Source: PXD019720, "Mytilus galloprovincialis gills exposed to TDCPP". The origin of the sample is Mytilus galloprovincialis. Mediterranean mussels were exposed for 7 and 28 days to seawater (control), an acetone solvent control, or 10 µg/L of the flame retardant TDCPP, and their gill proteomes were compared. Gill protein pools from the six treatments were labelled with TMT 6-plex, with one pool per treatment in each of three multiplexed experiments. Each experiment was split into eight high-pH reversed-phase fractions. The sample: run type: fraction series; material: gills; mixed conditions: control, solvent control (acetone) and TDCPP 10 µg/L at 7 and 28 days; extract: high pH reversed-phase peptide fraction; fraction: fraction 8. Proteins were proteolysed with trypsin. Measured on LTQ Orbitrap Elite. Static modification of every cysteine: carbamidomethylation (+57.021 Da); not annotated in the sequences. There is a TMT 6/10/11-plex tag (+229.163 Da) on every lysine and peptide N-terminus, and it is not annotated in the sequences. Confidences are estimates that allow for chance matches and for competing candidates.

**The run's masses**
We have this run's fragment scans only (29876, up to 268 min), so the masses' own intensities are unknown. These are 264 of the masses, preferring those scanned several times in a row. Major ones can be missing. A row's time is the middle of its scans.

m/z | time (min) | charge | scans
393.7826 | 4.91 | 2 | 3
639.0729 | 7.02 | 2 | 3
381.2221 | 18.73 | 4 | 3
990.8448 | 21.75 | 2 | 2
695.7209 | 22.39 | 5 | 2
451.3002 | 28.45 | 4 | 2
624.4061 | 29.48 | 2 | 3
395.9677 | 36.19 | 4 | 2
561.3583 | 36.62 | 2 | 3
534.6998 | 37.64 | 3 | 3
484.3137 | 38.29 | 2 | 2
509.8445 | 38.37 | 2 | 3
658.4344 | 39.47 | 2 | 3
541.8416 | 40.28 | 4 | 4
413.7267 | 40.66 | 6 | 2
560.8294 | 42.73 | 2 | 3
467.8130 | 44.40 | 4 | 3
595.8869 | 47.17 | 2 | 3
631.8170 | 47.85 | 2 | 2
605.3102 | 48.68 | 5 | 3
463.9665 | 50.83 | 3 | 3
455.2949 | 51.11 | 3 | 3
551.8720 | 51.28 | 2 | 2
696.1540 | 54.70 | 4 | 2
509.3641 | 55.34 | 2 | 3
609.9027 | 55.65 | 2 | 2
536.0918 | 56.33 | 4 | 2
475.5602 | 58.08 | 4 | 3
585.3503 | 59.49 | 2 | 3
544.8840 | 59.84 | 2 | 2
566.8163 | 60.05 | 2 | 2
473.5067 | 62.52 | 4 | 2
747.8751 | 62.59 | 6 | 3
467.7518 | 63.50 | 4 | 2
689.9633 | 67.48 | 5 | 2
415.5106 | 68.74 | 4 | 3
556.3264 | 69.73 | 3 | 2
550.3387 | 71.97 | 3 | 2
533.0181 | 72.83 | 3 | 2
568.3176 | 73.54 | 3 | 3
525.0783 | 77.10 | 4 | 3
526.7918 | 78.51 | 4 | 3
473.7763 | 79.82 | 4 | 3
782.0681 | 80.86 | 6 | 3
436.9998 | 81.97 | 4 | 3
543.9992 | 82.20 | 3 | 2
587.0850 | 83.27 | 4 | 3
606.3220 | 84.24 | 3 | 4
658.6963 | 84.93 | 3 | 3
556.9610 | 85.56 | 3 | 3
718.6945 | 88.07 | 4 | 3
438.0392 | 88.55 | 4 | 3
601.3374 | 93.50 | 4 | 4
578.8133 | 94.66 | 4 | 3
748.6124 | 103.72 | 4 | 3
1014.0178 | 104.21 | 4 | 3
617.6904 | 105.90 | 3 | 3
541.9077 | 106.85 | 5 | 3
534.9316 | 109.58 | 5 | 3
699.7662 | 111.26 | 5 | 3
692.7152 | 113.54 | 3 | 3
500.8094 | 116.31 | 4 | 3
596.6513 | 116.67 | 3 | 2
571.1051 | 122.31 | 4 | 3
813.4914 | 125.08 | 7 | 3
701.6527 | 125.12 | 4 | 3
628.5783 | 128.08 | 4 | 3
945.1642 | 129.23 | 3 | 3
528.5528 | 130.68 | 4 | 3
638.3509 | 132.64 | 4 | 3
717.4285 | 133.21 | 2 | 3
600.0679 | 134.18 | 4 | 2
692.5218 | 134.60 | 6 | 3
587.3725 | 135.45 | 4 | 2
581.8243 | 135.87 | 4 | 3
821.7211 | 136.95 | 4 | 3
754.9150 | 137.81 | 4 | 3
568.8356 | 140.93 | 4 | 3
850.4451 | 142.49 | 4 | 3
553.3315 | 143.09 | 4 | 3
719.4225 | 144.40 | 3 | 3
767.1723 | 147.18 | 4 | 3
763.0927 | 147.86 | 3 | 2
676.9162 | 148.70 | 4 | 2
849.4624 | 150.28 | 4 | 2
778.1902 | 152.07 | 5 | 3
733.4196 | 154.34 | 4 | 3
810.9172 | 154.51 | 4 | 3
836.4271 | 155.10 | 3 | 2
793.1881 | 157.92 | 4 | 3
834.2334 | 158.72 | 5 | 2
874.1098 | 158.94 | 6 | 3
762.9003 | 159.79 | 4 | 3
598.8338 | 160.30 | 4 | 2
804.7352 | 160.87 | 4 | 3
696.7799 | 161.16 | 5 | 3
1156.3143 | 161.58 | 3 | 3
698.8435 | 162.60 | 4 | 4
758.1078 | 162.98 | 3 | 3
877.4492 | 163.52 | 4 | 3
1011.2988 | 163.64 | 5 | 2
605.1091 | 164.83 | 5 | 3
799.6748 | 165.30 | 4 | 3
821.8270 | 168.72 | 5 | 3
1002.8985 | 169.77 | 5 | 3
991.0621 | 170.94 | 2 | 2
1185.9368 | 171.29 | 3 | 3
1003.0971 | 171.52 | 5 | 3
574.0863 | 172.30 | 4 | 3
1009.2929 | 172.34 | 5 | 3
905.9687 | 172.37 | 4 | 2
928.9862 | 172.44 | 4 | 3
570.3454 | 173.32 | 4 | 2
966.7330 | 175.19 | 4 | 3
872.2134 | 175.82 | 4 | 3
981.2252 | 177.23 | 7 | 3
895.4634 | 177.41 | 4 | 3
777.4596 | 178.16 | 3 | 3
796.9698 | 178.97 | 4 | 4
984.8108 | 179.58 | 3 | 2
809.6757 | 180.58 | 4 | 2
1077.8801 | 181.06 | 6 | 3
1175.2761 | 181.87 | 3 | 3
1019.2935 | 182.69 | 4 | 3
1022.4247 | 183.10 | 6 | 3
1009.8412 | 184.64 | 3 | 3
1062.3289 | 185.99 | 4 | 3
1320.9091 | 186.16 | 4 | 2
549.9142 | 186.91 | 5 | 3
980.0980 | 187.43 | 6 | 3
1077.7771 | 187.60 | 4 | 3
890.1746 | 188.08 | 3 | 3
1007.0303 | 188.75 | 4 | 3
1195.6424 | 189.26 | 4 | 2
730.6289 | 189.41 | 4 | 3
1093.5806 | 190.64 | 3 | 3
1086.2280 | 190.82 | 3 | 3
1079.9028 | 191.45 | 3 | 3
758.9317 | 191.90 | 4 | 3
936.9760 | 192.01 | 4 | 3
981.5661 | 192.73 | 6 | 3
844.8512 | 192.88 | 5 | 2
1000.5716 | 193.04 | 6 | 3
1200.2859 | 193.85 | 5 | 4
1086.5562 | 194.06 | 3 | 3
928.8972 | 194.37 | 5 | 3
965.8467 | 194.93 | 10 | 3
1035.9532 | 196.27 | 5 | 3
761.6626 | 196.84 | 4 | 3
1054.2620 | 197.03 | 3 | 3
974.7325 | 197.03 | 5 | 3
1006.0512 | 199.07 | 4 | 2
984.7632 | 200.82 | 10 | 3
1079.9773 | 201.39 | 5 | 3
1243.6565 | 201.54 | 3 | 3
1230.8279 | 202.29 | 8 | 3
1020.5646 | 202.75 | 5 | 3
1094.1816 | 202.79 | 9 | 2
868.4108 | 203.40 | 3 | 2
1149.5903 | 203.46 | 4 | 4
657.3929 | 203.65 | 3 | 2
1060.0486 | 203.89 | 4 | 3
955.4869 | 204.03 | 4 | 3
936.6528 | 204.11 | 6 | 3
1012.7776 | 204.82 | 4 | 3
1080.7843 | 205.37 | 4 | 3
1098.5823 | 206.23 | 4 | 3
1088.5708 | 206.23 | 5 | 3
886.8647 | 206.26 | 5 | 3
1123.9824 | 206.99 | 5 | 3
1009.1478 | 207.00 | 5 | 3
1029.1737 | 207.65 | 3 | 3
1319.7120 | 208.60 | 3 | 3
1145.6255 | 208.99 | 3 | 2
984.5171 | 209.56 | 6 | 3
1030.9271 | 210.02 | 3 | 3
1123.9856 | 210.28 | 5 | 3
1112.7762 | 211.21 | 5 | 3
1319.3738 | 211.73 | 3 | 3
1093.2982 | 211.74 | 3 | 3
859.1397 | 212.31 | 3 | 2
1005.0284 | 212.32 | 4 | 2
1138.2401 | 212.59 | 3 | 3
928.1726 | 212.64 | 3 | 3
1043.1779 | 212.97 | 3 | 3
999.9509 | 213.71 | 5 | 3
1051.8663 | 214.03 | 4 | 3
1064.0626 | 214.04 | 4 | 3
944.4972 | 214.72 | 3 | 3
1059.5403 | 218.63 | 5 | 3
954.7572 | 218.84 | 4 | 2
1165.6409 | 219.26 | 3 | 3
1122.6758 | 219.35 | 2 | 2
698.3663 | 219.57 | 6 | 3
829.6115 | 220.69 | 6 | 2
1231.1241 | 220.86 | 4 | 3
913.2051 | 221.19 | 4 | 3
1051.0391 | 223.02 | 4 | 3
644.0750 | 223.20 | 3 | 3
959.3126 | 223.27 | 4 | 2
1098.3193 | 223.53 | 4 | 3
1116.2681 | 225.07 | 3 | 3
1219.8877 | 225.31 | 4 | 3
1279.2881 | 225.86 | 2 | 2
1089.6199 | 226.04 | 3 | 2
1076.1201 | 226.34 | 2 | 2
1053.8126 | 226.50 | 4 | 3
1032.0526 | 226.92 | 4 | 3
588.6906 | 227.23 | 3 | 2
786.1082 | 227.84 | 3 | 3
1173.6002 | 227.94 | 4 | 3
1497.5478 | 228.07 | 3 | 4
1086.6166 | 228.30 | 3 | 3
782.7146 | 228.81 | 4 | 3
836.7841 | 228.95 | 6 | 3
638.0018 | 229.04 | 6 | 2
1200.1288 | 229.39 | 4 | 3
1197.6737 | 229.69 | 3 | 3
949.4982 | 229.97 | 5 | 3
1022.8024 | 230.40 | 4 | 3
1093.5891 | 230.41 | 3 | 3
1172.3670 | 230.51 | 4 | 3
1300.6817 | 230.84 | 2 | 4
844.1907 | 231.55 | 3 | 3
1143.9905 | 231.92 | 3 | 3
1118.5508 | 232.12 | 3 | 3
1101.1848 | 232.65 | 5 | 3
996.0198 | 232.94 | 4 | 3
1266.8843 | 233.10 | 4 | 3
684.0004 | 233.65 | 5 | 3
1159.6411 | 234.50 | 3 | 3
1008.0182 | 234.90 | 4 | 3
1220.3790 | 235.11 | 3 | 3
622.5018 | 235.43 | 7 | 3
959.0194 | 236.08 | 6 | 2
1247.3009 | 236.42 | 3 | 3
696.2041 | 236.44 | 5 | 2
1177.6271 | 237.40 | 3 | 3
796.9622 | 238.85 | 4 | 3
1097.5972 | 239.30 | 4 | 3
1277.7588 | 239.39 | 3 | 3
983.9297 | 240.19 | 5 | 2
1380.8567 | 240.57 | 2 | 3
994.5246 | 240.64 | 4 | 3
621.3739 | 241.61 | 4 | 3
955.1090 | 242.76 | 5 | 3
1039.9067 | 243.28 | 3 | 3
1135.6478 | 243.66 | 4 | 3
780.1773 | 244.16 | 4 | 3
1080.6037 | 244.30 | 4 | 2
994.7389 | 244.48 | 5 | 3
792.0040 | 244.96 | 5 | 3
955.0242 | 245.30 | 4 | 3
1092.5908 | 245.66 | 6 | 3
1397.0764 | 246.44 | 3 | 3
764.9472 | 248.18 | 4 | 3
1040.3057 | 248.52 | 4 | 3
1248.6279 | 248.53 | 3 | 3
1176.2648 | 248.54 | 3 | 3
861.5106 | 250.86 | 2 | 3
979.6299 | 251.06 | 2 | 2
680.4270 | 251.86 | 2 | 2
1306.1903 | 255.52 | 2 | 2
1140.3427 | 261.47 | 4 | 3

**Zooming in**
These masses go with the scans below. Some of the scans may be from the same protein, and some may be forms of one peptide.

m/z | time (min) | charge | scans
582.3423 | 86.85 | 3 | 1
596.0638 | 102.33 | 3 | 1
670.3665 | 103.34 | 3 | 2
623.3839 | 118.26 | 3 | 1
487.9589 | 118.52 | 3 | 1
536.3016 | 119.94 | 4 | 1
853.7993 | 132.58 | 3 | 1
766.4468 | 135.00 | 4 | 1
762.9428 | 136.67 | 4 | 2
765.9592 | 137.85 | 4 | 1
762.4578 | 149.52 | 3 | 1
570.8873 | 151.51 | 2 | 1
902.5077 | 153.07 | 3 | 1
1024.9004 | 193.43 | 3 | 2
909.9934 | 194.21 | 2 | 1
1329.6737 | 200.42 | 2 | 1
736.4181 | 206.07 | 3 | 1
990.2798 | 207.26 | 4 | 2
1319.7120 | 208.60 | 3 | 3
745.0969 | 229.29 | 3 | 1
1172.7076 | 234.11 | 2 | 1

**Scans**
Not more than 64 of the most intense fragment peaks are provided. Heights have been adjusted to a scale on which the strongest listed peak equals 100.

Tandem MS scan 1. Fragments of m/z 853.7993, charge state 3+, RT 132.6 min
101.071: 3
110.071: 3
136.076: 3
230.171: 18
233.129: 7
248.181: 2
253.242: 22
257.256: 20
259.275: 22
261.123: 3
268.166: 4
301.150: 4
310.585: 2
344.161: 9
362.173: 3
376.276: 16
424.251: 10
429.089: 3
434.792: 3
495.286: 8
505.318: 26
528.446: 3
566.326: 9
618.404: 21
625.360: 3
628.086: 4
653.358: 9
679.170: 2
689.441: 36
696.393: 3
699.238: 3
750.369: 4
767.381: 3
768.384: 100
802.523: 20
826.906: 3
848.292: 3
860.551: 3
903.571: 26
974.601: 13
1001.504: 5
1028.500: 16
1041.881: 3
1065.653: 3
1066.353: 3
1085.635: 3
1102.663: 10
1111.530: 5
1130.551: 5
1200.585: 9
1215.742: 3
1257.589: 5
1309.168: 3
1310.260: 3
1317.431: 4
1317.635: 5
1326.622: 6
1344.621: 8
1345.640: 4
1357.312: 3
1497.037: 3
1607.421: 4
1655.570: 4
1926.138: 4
Top candidate: GHAASDPYTAGSLQATLALEK
How sure: secure, 99%
Protein: Putative C1q domain containing protein MgC1q8 (MgC1q8, F0V445)
Fragment annotation:
- 101.071: imm. Q
- 110.071: imm. H
- 136.076: imm. Y
- 230.171: intact tag
- 233.129: internal PY-28
- 261.123: internal PY
- 301.150: internal QAT
- 344.161: internal PYT-18
- 362.173: internal PYT
- 376.276: y1
- 424.251: b2
- 495.286: b3
- 505.318: y2
- 566.326: b4
- 618.404: y3
- 625.360: a5
- 653.358: b5
- 689.441: y4
- 750.369: b6-18
- 768.384: b6
- 802.523: y5
- 903.571: y6
- 974.601: y7
- 1028.500: b8
- 1085.635: y8-17
- 1102.663: y8
- 1111.530: b9-18
- 1200.585: b10
- 1215.742: y9
- 1326.622: b12-18

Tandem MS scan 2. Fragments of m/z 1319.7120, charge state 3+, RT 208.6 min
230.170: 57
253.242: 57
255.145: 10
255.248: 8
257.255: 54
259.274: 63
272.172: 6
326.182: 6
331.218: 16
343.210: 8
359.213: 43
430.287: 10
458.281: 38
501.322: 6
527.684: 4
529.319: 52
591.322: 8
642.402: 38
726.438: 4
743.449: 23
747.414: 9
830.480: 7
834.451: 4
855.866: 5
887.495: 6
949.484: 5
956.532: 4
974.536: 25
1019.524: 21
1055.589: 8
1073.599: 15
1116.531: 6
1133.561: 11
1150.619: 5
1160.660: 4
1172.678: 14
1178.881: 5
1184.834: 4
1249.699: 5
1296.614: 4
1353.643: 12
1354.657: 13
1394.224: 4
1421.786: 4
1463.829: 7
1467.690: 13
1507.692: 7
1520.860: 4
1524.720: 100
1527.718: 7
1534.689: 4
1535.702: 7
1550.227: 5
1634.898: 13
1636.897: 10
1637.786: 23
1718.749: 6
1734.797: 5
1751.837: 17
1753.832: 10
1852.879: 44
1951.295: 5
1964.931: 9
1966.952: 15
Top candidate: EVALTSGSVVKFDSILTNIGNGYNANSGVFTAPR
How sure: secure, 99%
Protein: Putative C1q domain containing protein MgC1q8 (MgC1q8, F0V445)
Fragment annotation:
- 230.170: intact tag
- 255.145: y2-17
- 272.172: y2
- 326.182: y3-17
- 331.218: a1
- 343.210: y3
- 359.213: b1
- 430.287: a2
- 458.281: b2
- 501.322: a3
- 529.319: b3
- 591.322: y5
- 642.402: b4
- 743.449: b5
- 747.414: y7
- 830.480: b6
- 834.451: y8
- 887.495: b7
- 956.532: b8-18
- 974.536: b8
- 1019.524: y10
- 1055.589: b9-18
- 1073.599: b9
- 1116.531: y11-17
- 1133.561: y11
- 1160.660: b18(2+)
- 1172.678: b10
- 1296.614: y12
- 1353.643: y13
- 1354.657: y13 iso1
- 1467.690: y14
- 1507.692: y15-17
- 1524.720: y15
- 1637.786: y16
- 1734.797: y17-17
- 1751.837: y17
- 1852.879: y18

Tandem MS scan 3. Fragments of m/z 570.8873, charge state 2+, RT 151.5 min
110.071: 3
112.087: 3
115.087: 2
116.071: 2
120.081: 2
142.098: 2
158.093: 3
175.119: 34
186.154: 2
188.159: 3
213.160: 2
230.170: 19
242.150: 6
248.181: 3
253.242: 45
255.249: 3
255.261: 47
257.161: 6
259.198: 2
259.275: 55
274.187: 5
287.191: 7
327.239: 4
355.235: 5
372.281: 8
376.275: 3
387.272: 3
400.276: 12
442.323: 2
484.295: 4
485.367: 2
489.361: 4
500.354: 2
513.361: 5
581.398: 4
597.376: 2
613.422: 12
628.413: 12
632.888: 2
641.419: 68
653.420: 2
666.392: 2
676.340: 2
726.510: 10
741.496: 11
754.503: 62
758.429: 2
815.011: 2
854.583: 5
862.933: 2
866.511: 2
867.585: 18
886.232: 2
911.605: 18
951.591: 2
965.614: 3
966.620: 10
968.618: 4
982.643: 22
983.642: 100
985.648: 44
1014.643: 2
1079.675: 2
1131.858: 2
Top candidate: GLIGALIVR
How sure: secure, 99%
Protein: Uncharacterized protein (MGAL_10B039392, A0A8B6ENM9)
Fragment annotation:
- 112.087: imm. R-17
- 158.093: y1-17
- 175.119: y1
- 230.170: intact tag
- 242.150: internal IGA
- 257.161: y2-17
- 259.198: a1
- 274.187: y2
- 287.191: b1
- 355.235: internal LIGA
- 372.281: a2
- 387.272: y3
- 400.276: b2
- 485.367: a3
- 500.354: y4
- 513.361: b3
- 613.422: a5
- 628.413: y6
- 641.419: b5
- 726.510: a6
- 741.496: y7
- 754.503: b6
- 854.583: y8
- 867.585: b7

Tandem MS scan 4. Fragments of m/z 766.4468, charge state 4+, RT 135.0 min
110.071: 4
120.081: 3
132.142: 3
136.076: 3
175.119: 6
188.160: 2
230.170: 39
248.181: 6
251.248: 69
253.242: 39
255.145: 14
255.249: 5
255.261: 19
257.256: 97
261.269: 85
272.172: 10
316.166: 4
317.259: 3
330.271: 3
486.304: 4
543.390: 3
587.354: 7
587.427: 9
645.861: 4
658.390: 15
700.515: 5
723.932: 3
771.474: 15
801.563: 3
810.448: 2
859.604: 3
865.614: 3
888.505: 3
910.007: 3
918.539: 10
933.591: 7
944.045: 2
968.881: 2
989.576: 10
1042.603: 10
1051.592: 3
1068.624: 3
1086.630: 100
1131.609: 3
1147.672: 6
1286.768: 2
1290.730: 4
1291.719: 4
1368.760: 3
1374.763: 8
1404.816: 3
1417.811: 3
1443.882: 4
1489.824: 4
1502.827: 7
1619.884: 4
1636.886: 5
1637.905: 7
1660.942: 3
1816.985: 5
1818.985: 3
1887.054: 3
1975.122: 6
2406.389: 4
Top candidate: KITCQSGGISEKPAFLATLTPR
How sure: secure, 99%
Protein: Putative C1q domain containing protein MgC1q8 (MgC1q8, F0V445)
Fragment annotation:
- 120.081: imm. F
- 175.119: y1
- 230.170: intact tag
- 255.145: y2-17
- 272.172: y2
- 316.166: internal PAF
- 486.304: y4
- 587.354: y5
- 587.427: b1
- 645.861: b8(2+)
- 658.390: y6
- 700.515: b2
- 771.474: y7
- 801.563: b3
- 810.448: b11(2+)
- 918.539: y8
- 944.045: y16(2+)
- 989.576: y9
- 1042.603: y18-18(2+)
- 1051.592: y18(2+)
- 1068.624: y10-18
- 1086.630: y10
- 1131.609: y19(2+)
- 1290.730: b8
- 1443.882: y11
- 1619.884: b11

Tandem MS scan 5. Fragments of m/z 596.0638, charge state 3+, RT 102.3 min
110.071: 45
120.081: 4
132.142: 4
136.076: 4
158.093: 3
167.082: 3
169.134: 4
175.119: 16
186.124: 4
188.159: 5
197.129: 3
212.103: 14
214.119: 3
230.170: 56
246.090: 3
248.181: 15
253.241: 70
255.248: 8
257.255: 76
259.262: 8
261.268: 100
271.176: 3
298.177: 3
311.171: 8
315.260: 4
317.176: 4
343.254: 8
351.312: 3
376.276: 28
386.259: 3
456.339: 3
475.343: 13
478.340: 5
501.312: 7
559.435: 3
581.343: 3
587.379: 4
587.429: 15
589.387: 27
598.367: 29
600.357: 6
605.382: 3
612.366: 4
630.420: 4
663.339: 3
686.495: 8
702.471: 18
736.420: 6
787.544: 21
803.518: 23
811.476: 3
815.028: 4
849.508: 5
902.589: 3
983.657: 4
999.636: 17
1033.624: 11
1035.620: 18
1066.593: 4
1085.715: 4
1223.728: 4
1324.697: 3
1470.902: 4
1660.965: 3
Top candidate: KVTPVTLNVK
How sure: secure, 99%
Protein: Hydrocephalus-inducing protein (MGAL_10B001157, A0A8B6GDL3)
Fragment annotation:
- 230.170: intact tag
- 298.177: internal VTP
- 376.276: y1
- 475.343: y2
- 559.435: a1
- 587.429: b1
- 589.387: y3
- 686.495: b2
- 702.471: y4
- 787.544: b3
- 803.518: y5
- 902.589: y6
- 983.657: b5
- 999.636: y7

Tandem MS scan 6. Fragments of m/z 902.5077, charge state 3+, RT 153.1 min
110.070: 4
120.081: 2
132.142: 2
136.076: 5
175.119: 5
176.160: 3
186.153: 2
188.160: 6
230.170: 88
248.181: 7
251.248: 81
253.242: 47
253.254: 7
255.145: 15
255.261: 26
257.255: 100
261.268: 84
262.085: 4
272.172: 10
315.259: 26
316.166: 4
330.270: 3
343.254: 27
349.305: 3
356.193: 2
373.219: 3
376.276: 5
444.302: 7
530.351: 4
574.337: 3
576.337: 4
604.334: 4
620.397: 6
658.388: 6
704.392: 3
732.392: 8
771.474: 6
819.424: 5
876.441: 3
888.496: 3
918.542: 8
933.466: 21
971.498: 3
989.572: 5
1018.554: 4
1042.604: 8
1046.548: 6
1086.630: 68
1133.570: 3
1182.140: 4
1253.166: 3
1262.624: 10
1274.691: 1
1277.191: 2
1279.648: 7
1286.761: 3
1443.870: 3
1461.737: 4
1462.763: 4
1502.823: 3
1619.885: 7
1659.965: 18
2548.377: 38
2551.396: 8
Against scan 4, this peptide measures about 357.26 Da lighter. Recurring here: scan 4's y1, y2, y6, y7, y8, y9 and y10. Shifted by that mass: that scan's b2 to 343.254 (b1 here), b3 to 444.302 (b2 here), b8 to 933.466 (b7 here), b11 to 1262.624 (b10 here).
Top candidate: ITCQSGGISEKPAFLATLTPR
How sure: secure, 99%
Protein: Putative C1q domain containing protein MgC1q8 (MgC1q8, F0V445)
Fragment annotation:
- 120.081: imm. F
- 175.119: y1
- 230.170: intact tag
- 255.145: y2-17
- 272.172: y2
- 315.259: a1
- 316.166: internal PAF
- 343.254: b1
- 356.193: y3-17
- 373.219: y3
- 444.302: b2
- 574.337: internal SEK
- 576.337: a3
- 604.334: b3
- 658.388: y6
- 704.392: a4
- 732.392: b4
- 771.474: y7
- 819.424: b5
- 876.441: b6
- 918.542: y8
- 933.466: b7
- 989.572: y9
- 1018.554: a8
- 1046.548: b8
- 1086.630: y10
- 1182.140: y20(2+)
- 1262.624: b10
- 1619.885: b11
- 1659.965: y13

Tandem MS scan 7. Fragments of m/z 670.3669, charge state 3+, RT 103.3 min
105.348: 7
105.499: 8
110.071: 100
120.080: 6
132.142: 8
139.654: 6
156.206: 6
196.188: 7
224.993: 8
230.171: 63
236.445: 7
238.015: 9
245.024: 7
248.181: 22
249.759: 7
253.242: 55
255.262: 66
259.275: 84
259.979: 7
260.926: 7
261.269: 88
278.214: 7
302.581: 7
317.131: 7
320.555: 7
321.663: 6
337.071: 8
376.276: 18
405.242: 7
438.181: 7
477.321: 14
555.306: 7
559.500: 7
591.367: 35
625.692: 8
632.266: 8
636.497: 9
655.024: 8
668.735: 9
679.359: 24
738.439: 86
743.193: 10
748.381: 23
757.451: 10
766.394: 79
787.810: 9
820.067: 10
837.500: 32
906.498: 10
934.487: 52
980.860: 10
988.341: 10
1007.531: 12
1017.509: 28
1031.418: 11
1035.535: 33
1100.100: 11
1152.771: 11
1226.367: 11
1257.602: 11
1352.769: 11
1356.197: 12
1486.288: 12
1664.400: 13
Top candidate: FGSASSPATHVFNTK
How sure: secure, 99%
Protein: 26S proteasome regulatory subunit N5 (MGAL_10B047561, A0A8B6H6R5)
Fragment annotation:
- 110.071: imm. H
- 120.080: imm. F
- 230.171: intact tag
- 376.276: y1
- 477.321: y2
- 591.367: y3
- 679.359: b5
- 738.439: y4
- 748.381: b6-18
- 766.394: b6
- 837.500: y5
- 934.487: b8
- 1007.531: a9
- 1017.509: b9-18
- 1035.535: b9

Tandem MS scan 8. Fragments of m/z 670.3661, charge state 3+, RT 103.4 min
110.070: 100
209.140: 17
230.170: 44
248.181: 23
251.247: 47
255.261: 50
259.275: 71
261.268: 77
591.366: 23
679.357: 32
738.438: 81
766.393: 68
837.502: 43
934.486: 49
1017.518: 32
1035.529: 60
Same precursor as scan 7 and at about the same time. Shared peaks include scan 7's b5, b6, b8, b9, y3, y4 and y5.
Top candidate: FGSASSPATHVFNTK
How sure: secure, 99%
Protein: 26S proteasome regulatory subunit N5 (MGAL_10B047561, A0A8B6H6R5)
Fragment annotation:
- 110.070: imm. H
- 230.170: intact tag
- 591.366: y3
- 679.357: b5
- 738.438: y4
- 766.393: b6
- 837.502: y5
- 934.486: b8
- 1017.518: b9-18
- 1035.529: b9

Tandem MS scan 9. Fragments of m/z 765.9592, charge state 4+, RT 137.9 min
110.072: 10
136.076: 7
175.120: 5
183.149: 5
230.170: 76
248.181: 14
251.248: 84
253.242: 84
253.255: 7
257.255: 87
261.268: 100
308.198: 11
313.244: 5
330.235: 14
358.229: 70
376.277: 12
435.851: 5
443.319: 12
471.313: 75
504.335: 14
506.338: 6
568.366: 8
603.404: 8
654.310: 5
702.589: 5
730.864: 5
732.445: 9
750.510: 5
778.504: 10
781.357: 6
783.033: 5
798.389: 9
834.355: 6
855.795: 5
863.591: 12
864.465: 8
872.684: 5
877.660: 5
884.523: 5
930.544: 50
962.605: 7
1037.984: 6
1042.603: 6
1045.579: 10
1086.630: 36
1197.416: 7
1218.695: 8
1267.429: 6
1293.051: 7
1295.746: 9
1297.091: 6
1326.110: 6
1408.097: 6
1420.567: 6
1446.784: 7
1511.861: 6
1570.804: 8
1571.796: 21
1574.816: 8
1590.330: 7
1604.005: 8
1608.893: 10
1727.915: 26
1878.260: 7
Top candidate: QLPPIVVKPQGPFRDPTEVQK
How sure: secure, 99%
Protein: Spermatogenesis-associated protein 17 (MGAL_10B013482, A0A8B6H2Z9)
Fragment annotation:
- 230.170: intact tag
- 308.198: internal LPP
- 330.235: a1
- 358.229: b1
- 376.277: y1
- 443.319: a2
- 471.313: b2
- 504.335: y2
- 568.366: b3
- 603.404: y3
- 732.445: y4
- 750.510: a5
- 778.504: b5
- 863.591: internal PPIVVK
- 864.465: y13(2+)
- 930.544: y6
- 1045.579: y7
- 1727.915: y13

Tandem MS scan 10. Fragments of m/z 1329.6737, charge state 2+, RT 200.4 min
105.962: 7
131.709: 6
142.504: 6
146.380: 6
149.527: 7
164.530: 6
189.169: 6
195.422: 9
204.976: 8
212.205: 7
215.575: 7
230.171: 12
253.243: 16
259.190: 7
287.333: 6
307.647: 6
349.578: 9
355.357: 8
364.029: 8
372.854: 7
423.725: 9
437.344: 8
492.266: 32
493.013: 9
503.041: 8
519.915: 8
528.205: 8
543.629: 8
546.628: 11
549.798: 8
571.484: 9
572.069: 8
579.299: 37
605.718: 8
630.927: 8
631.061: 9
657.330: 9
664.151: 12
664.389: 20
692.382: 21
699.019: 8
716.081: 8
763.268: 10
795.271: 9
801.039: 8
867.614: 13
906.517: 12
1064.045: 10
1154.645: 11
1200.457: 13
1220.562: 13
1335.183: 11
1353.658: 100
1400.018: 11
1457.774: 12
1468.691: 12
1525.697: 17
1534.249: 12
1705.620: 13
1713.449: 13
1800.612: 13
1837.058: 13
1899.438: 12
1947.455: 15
Top candidate: FDSILTNIGN(+0.98)GYNANSGVFTAPR
How sure: uncertain, 55%
Protein: Putative C1q domain containing protein MgC1q8 (MgC1q8, F0V445), if the peptide is right
Fragment annotation:
- 230.171: intact tag
- 492.266: b2
- 579.299: b3
- 664.389: a4
- 692.382: b4
- 906.517: b6
- 1353.658: y13
- 1468.691: y14
- 1525.697: y15

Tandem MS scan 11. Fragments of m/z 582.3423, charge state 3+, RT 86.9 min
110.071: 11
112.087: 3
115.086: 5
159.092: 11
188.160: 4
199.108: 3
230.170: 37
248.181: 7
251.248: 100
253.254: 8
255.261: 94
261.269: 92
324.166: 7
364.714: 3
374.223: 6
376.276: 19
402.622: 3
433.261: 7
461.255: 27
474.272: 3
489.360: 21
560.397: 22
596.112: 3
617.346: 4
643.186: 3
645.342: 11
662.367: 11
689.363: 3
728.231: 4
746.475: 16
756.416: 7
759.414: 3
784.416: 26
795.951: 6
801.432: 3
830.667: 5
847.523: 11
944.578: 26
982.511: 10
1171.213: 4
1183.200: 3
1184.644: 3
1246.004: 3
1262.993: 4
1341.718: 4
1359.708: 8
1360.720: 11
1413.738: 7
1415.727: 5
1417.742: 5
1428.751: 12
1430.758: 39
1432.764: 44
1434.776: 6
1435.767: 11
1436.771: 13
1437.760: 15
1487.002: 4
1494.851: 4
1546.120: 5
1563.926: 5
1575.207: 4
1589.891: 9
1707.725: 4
Top candidate: GSSPSRPTWALK
How sure: secure, 99%
Protein: WSC domain-containing protein (MGAL_10B035930, A0A8B6FL04)
Fragment annotation:
- 112.087: imm. R-17
- 159.092: imm. W
- 230.170: intact tag
- 374.223: b2
- 376.276: y1
- 433.261: a3
- 461.255: b3
- 489.360: y2
- 560.397: y3
- 617.346: a5
- 645.342: b5
- 746.475: y4
- 784.416: b6-17
- 847.523: y5
- 944.578: y6
- 982.511: b8-17

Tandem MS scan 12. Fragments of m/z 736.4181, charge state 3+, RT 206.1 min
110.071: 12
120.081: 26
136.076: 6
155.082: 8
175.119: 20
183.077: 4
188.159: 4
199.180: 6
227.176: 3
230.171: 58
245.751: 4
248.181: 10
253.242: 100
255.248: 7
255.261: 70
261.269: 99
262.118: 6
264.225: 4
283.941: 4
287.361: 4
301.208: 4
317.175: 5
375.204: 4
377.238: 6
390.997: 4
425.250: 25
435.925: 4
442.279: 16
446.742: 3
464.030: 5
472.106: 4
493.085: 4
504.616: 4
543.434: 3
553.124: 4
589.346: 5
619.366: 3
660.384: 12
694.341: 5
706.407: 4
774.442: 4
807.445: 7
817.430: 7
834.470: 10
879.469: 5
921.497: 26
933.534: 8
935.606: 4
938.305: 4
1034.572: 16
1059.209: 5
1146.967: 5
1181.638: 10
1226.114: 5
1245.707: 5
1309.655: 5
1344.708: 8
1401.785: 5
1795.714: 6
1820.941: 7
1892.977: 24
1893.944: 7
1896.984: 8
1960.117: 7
Top candidate: FKEYFLNFAFPGIR
How sure: secure, 99%
Protein: Uncharacterized protein (MGAL_10B039392, A0A8B6ENM9)
Fragment annotation:
- 120.081: imm. F
- 136.076: imm. Y
- 175.119: y1
- 230.171: intact tag
- 375.204: internal FLN
- 377.238: b1
- 425.250: y4-17
- 442.279: y4
- 589.346: y5
- 660.384: y6
- 774.442: b8(2+)
- 807.445: y7
- 921.497: y8
- 1034.572: y9
- 1181.638: y10
- 1344.708: y11

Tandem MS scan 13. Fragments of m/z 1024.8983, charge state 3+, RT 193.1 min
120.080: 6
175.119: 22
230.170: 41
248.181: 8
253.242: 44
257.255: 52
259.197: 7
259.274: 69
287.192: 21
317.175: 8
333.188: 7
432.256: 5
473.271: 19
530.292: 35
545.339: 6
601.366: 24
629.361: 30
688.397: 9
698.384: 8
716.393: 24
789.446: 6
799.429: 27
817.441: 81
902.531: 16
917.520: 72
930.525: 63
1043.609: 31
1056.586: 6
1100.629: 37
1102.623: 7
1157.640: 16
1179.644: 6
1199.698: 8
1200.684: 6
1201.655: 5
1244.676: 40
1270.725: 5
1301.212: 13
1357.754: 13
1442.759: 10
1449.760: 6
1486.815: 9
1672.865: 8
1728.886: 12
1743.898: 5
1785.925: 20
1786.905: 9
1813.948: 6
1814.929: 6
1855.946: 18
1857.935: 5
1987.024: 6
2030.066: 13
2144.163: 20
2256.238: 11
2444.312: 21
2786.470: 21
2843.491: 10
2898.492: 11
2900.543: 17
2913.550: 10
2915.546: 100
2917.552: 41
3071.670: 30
Top candidate: GWGVSTIIGVAGGGQEISTRPFQLVTGR
How sure: secure, 99%
Protein: S-(hydroxymethyl)glutathione dehydrogenase (MGAL_10B056466, A0A8B6GYI0)
Fragment annotation:
- 120.080: imm. F
- 175.119: y1
- 230.170: intact tag
- 259.197: a1
- 287.192: b1
- 333.188: y3
- 432.256: y4
- 473.271: b2
- 530.292: b3
- 545.339: y5
- 601.366: a4
- 629.361: b4
- 688.397: a5
- 698.384: b5-18
- 716.393: b5
- 789.446: a6
- 799.429: b6-18
- 817.441: b6
- 902.531: a7
- 917.520: y8
- 930.525: b7
- 1043.609: b8
- 1056.586: y9-17
- 1100.629: b9
- 1157.640: y10-17
- 1199.698: b10
- 1244.676: y11-17
- 1270.725: b11
- 1357.754: y12-17
- 1785.925: y17-17
- 2030.066: y20
- 2256.238: y22
- 2444.312: y24
- 2786.470: y27

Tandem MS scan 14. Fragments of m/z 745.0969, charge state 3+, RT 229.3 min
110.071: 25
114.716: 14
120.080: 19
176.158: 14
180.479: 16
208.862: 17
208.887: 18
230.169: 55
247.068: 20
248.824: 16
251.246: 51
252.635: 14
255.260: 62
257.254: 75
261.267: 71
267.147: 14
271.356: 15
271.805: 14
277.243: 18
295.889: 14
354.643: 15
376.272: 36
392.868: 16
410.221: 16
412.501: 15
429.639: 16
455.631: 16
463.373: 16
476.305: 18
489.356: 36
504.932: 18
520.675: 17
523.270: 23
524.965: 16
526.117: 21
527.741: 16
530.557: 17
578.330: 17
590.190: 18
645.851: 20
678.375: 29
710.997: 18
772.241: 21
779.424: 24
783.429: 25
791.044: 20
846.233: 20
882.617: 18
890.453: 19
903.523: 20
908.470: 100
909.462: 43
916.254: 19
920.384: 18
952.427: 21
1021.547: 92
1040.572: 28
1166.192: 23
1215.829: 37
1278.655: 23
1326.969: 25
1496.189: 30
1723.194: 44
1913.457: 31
Top candidate: VWYTELLPVNNWLK
How sure: probable, 90%
Protein: Hydrocephalus-inducing protein (MGAL_10B001157, A0A8B6GDL3)
Fragment annotation:
- 230.169: intact tag
- 376.272: y1
- 489.356: y2
- 678.375: b3
- 779.424: b4
- 890.453: b5-18
- 903.523: y5
- 908.470: b5
- 1021.547: b6

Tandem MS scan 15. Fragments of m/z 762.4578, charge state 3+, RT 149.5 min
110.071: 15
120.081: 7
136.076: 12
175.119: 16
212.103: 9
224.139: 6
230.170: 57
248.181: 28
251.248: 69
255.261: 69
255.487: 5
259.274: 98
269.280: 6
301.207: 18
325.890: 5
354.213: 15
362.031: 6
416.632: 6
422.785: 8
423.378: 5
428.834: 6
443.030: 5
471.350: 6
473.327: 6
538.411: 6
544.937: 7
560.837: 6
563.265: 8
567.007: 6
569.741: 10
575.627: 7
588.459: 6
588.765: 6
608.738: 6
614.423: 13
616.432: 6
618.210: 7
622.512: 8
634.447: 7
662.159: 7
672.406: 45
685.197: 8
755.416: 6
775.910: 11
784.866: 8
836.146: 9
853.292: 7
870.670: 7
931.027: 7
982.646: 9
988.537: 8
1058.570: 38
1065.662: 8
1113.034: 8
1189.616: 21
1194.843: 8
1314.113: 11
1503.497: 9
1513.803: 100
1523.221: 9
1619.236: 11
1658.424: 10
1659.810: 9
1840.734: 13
Top candidate: AIKPNIMGTIDLSTPVR at M+1
How sure: favoured, 80%
Protein: Hydrocephalus-inducing protein (MGAL_10B001157, A0A8B6GDL3), if the peptide is right
Fragment annotation:
- 175.119: y1
- 230.170: intact tag
- 301.207: b1
- 354.213: y3-17
- 672.406: y6
- 982.646: b5
- 1058.570: y10
- 1189.616: y11
- 1513.803: y14

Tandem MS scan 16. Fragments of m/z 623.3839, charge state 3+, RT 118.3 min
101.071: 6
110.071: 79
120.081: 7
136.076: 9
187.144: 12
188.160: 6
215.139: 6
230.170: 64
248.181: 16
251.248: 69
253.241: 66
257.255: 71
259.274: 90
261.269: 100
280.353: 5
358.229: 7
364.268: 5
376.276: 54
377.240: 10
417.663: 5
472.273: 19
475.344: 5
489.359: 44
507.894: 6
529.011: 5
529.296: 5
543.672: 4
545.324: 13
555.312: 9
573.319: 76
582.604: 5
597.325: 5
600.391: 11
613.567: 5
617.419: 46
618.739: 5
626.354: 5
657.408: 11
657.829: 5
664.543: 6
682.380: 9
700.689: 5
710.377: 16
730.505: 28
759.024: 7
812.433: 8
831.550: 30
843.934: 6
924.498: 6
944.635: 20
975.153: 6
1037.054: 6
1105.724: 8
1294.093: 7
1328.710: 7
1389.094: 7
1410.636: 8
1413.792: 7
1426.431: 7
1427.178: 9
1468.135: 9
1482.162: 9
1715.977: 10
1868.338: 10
Top candidate: QNTHTLLTLQLK
How sure: secure, 99%
Protein: Coiled-coil domain-containing protein 39 (MGAL_10B087466, A0A8B6DXB5)
Fragment annotation:
- 101.071: imm. Q
- 110.071: imm. H
- 230.170: intact tag
- 358.229: b1
- 376.276: y1
- 472.273: b2
- 489.359: y2
- 545.324: a3
- 555.312: b3-18
- 573.319: b3
- 600.391: y3-17
- 617.419: y3
- 682.380: a4
- 710.377: b4
- 730.505: y4
- 831.550: y5
- 944.635: y6

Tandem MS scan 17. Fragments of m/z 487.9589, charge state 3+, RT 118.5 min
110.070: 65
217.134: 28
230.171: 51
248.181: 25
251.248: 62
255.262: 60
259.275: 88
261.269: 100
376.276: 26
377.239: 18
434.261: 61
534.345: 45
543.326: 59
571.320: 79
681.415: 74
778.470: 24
Top candidate: FGHLPFGTK
How sure: secure, 99%
Protein: Spermatogenesis-associated protein 17 (MGAL_10B013482, A0A8B6H2Z9)
Fragment annotation:
- 110.070: imm. H
- 230.171: intact tag
- 376.276: y1
- 377.239: b1
- 434.261: b2
- 534.345: y3
- 571.320: b3
- 681.415: y4
- 778.470: y5

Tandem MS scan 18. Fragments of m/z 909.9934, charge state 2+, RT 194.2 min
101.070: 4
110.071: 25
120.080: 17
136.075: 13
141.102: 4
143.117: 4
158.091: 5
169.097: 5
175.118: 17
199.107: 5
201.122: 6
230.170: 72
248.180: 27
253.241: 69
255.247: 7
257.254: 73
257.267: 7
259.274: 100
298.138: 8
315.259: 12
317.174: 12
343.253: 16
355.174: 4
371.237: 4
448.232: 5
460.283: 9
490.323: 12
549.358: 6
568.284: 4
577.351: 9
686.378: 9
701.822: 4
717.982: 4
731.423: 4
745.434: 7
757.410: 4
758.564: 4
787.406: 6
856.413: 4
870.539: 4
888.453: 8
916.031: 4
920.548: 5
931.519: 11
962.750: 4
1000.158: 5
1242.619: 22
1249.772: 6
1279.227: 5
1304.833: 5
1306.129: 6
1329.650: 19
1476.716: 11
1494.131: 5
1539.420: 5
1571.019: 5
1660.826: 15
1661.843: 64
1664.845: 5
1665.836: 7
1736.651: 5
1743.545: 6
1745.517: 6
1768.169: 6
Top candidate: LFSPAWMAPEALTR
How sure: secure, 99%
Protein: Integrin-linked kinase (MGAL_10B056091, A0A8B6DHU9)
Fragment annotation:
- 120.080: imm. F
- 158.091: y1-17
- 175.118: y1
- 230.170: intact tag
- 298.138: internal APE
- 315.259: a1
- 343.253: b1
- 355.174: internal PAW
- 371.237: y3-18
- 460.283: y4
- 490.323: b2
- 549.358: a3
- 577.351: b3
- 686.378: y6
- 745.434: b5
- 757.410: y7
- 888.453: y8
- 931.519: b6
- 1242.619: y11
- 1329.650: y12
- 1476.716: y13

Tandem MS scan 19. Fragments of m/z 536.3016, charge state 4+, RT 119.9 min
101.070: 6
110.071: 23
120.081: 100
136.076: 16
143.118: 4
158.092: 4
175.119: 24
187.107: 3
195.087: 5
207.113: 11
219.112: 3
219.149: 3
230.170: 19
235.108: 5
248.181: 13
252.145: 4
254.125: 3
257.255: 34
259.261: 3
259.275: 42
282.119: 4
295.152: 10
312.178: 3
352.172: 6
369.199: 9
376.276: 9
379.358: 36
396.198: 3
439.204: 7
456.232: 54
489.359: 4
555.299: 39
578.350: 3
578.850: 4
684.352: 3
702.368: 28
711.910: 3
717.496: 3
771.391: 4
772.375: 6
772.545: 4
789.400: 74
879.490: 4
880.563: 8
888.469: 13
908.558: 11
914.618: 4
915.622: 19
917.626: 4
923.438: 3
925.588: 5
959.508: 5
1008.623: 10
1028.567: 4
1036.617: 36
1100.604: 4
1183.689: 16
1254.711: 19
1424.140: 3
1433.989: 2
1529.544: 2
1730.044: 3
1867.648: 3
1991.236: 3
Top candidate: KGTYQFAVSFVSGHR
How sure: secure, 99%
Protein: Putative C1q domain containing protein MgC1q8 (MgC1q8, F0V445)
Fragment annotation:
- 101.070: imm. Q
- 110.071: imm. H
- 120.081: imm. F
- 136.076: imm. Y
- 158.092: y1-17
- 175.119: y1
- 187.107: internal VS
- 195.087: internal GH
- 207.113: internal SF-28
- 219.112: internal FA
- 230.170: intact tag
- 235.108: internal SF
- 282.119: internal SGH
- 295.152: y2-17
- 312.178: y2
- 352.172: y3-17
- 369.199: y3
- 439.204: y4-17
- 456.232: y4
- 555.299: y5
- 684.352: y6-18
- 702.368: y6
- 711.910: b9-18(2+)
- 717.496: a3
- 771.391: y7-18
- 772.375: y7-17
- 789.400: y7
- 880.563: a4
- 888.469: y8
- 908.558: b4
- 959.508: y9
- 1008.623: a5
- 1036.617: b5
- 1183.689: b6

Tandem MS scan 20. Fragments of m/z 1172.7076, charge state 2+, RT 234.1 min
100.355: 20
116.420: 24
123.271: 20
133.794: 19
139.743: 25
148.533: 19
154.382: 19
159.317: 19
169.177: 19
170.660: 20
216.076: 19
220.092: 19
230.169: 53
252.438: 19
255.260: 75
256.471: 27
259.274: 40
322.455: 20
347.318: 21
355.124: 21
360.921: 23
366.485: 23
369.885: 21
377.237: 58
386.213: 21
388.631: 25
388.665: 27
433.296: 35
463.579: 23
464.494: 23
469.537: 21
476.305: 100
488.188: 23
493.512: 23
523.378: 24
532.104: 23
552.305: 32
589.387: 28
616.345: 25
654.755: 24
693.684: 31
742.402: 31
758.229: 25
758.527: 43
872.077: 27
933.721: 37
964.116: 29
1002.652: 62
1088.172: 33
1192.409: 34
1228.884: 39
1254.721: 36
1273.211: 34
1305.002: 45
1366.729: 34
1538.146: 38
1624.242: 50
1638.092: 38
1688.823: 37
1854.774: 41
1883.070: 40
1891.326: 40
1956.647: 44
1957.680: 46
Top candidate: FVIPDQNISVPFLLVGK
How sure: favoured, 65%
Protein: Hydrocephalus-inducing protein (MGAL_10B001157, A0A8B6GDL3), if the peptide is right
Fragment annotation:
- 230.169: intact tag
- 377.237: b1
- 433.296: y2
- 476.305: b2
- 589.387: b3
- 758.527: y5
- 1002.652: y7

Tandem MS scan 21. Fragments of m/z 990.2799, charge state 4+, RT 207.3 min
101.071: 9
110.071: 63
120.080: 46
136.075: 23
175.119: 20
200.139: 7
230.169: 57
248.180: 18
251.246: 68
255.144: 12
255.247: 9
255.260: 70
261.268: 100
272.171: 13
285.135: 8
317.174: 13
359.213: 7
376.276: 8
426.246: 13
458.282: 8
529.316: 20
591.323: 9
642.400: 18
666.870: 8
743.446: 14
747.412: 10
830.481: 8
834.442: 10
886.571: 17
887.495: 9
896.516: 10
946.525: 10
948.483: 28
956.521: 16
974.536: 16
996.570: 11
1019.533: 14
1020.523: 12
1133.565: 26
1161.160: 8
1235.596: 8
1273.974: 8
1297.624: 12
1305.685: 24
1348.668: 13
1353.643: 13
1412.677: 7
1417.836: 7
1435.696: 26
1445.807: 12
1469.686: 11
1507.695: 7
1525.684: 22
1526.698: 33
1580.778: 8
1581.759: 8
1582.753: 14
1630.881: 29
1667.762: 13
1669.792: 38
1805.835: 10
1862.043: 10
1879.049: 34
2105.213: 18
Relative to scan 2, this peptide measures about 0.98 Da heavier. Recurring here: that scan's b8, y2, y5, y7, y8, y10, y11 and y13. Shifted by that mass: that scan's y15 to 1525.684.
Top candidate: EVALTSGSVVKFDSILTNIGN(+0.98)GYNANSGVFTAPR
How sure: favoured, 80%
Other contenders: EVALTSGSVVKFDSILTN(+0.98)IGNGYNANSGVFTAPR - outside chance, 5%
Protein: Putative C1q domain containing protein MgC1q8 (MgC1q8, F0V445)
Fragment annotation (first sequence):
- 120.080: imm. F
- 136.075: imm. Y
- 175.119: y1
- 230.169: intact tag
- 255.144: y2-17
- 272.171: y2
- 359.213: b1
- 426.246: y4-18
- 458.282: b2
- 529.316: b3
- 591.323: y5
- 642.400: b4
- 743.446: b5
- 747.412: y7
- 830.481: b6
- 834.442: y8
- 887.495: b7
- 896.516: b13(2+)
- 948.483: y9
- 956.521: b8-18
- 974.536: b8
- 996.570: b15(2+)
- 1019.533: y10
- 1133.565: y11
- 1353.643: y13
- 1507.695: y15-18
- 1525.684: y15
- 1526.698: y15 iso1
- 1862.043: b14-17
- 1879.049: b14
- 2105.213: b16

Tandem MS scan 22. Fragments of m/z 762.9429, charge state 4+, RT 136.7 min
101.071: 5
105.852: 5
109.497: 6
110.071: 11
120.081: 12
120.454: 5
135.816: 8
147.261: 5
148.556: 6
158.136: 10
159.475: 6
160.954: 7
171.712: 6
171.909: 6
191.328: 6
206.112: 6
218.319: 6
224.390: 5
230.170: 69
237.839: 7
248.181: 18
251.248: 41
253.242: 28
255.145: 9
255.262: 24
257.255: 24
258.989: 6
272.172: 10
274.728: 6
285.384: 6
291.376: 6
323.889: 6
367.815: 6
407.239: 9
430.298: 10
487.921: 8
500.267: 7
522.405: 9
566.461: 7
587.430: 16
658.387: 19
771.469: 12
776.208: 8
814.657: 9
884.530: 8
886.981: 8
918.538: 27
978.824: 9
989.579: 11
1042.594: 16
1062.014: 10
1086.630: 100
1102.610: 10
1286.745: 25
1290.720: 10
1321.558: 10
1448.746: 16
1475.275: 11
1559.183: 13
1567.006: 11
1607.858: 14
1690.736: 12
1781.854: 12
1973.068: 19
Top candidate: KITCQSGGISDKPAFLATLTPR
How sure: probable, 90%
Protein: a variant or close relative of Putative C1q domain containing protein MgC1q8 (MgC1q8, F0V445)
Fragment annotation:
- 101.071: imm. Q
- 120.081: imm. F
- 230.170: intact tag
- 255.145: y2-17
- 272.172: y2
- 587.430: b1
- 658.387: y6
- 771.469: y7
- 918.538: y8
- 989.579: y9
- 1086.630: y10
- 1290.720: b8

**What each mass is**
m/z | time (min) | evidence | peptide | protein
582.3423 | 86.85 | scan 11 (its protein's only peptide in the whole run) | GSSPSRPTWALK | WSC domain-containing protein (A0A8B6FL04) (rests on one peptide)
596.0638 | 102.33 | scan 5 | KVTPVTLNVK | Hydrocephalus-inducing protein (A0A8B6GDL3)
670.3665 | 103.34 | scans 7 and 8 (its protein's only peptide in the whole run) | FGSASSPATHVFNTK | 26S proteasome regulatory subunit N5 (A0A8B6H6R5) (rests on one peptide)
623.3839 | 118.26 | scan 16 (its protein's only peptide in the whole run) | QNTHTLLTLQLK | Coiled-coil domain-containing protein 39 (A0A8B6DXB5) (rests on one peptide)
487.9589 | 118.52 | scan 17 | FGHLPFGTK | Spermatogenesis-associated protein 17 (A0A8B6H2Z9)
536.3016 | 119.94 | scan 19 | KGTYQFAVSFVSGHR | MgC1q8
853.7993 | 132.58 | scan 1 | GHAASDPYTAGSLQATLALEK | MgC1q8
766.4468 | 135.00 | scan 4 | KITCQSGGISEKPAFLATLTPR | MgC1q8
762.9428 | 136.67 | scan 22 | KITCQSGGISDKPAFLATLTPR | a variant or close relative of MgC1q8
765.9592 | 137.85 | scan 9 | QLPPIVVKPQGPFRDPTEVQK | Spermatogenesis-associated protein 17 (A0A8B6H2Z9)
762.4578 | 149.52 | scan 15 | AIKPNIMGTIDLSTPVR at M+1 (uncertain) | Hydrocephalus-inducing protein (A0A8B6GDL3), if the peptide is right
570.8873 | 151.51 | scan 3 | GLIGALIVR | Uncharacterized protein (A0A8B6ENM9)
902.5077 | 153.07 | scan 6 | ITCQSGGISEKPAFLATLTPR | MgC1q8
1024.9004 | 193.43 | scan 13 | GWGVSTIIGVAGGGQEISTRPFQLVTGR | S-(hydroxymethyl)glutathione dehydrogenase (A0A8B6GYI0)
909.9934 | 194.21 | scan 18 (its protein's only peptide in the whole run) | LFSPAWMAPEALTR | Integrin-linked kinase (A0A8B6DHU9) (rests on one peptide)
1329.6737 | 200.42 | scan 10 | FDSILTNIGN(+0.98)GYNANSGVFTAPR (uncertain) | MgC1q8, if the peptide is right
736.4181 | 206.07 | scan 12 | FKEYFLNFAFPGIR | Uncharacterized protein (A0A8B6ENM9)
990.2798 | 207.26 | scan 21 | EVALTSGSVVKFDSILTNIGN(+0.98)GYNANSGVFTAPR (uncertain) | MgC1q8
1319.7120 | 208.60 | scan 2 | EVALTSGSVVKFDSILTNIGNGYNANSGVFTAPR | MgC1q8
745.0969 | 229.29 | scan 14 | VWYTELLPVNNWLK | Hydrocephalus-inducing protein (A0A8B6GDL3)
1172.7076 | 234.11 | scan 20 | FVIPDQNISVPFLLVGK (uncertain) | Hydrocephalus-inducing protein (A0A8B6GDL3), if the peptide is right

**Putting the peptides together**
- Scans 1, 2, 4, 6, 19, 21 and 22: 6 peptides of Putative C1q domain containing protein MgC1q8 (MgC1q8, F0V445) or of its close relatives. Scan 10 may belong here too.
- Scans 3 and 12: 2 peptides of Uncharacterized protein (MGAL_10B039392, A0A8B6ENM9). These scans cover residues 175-183 and 419-432 of its 718 residues.
- Scans 5 and 14: 2 peptides of Hydrocephalus-inducing protein (MGAL_10B001157, A0A8B6GDL3). These scans cover residues 1356-1365 and 1927-1940 of its 2305 residues. Scans 15 and 20 may belong here too.
- Scans 9 and 17: 2 peptides of Spermatogenesis-associated protein 17 (MGAL_10B013482, A0A8B6H2Z9). These scans cover residues 225-245 and 305-313 of its 361 residues.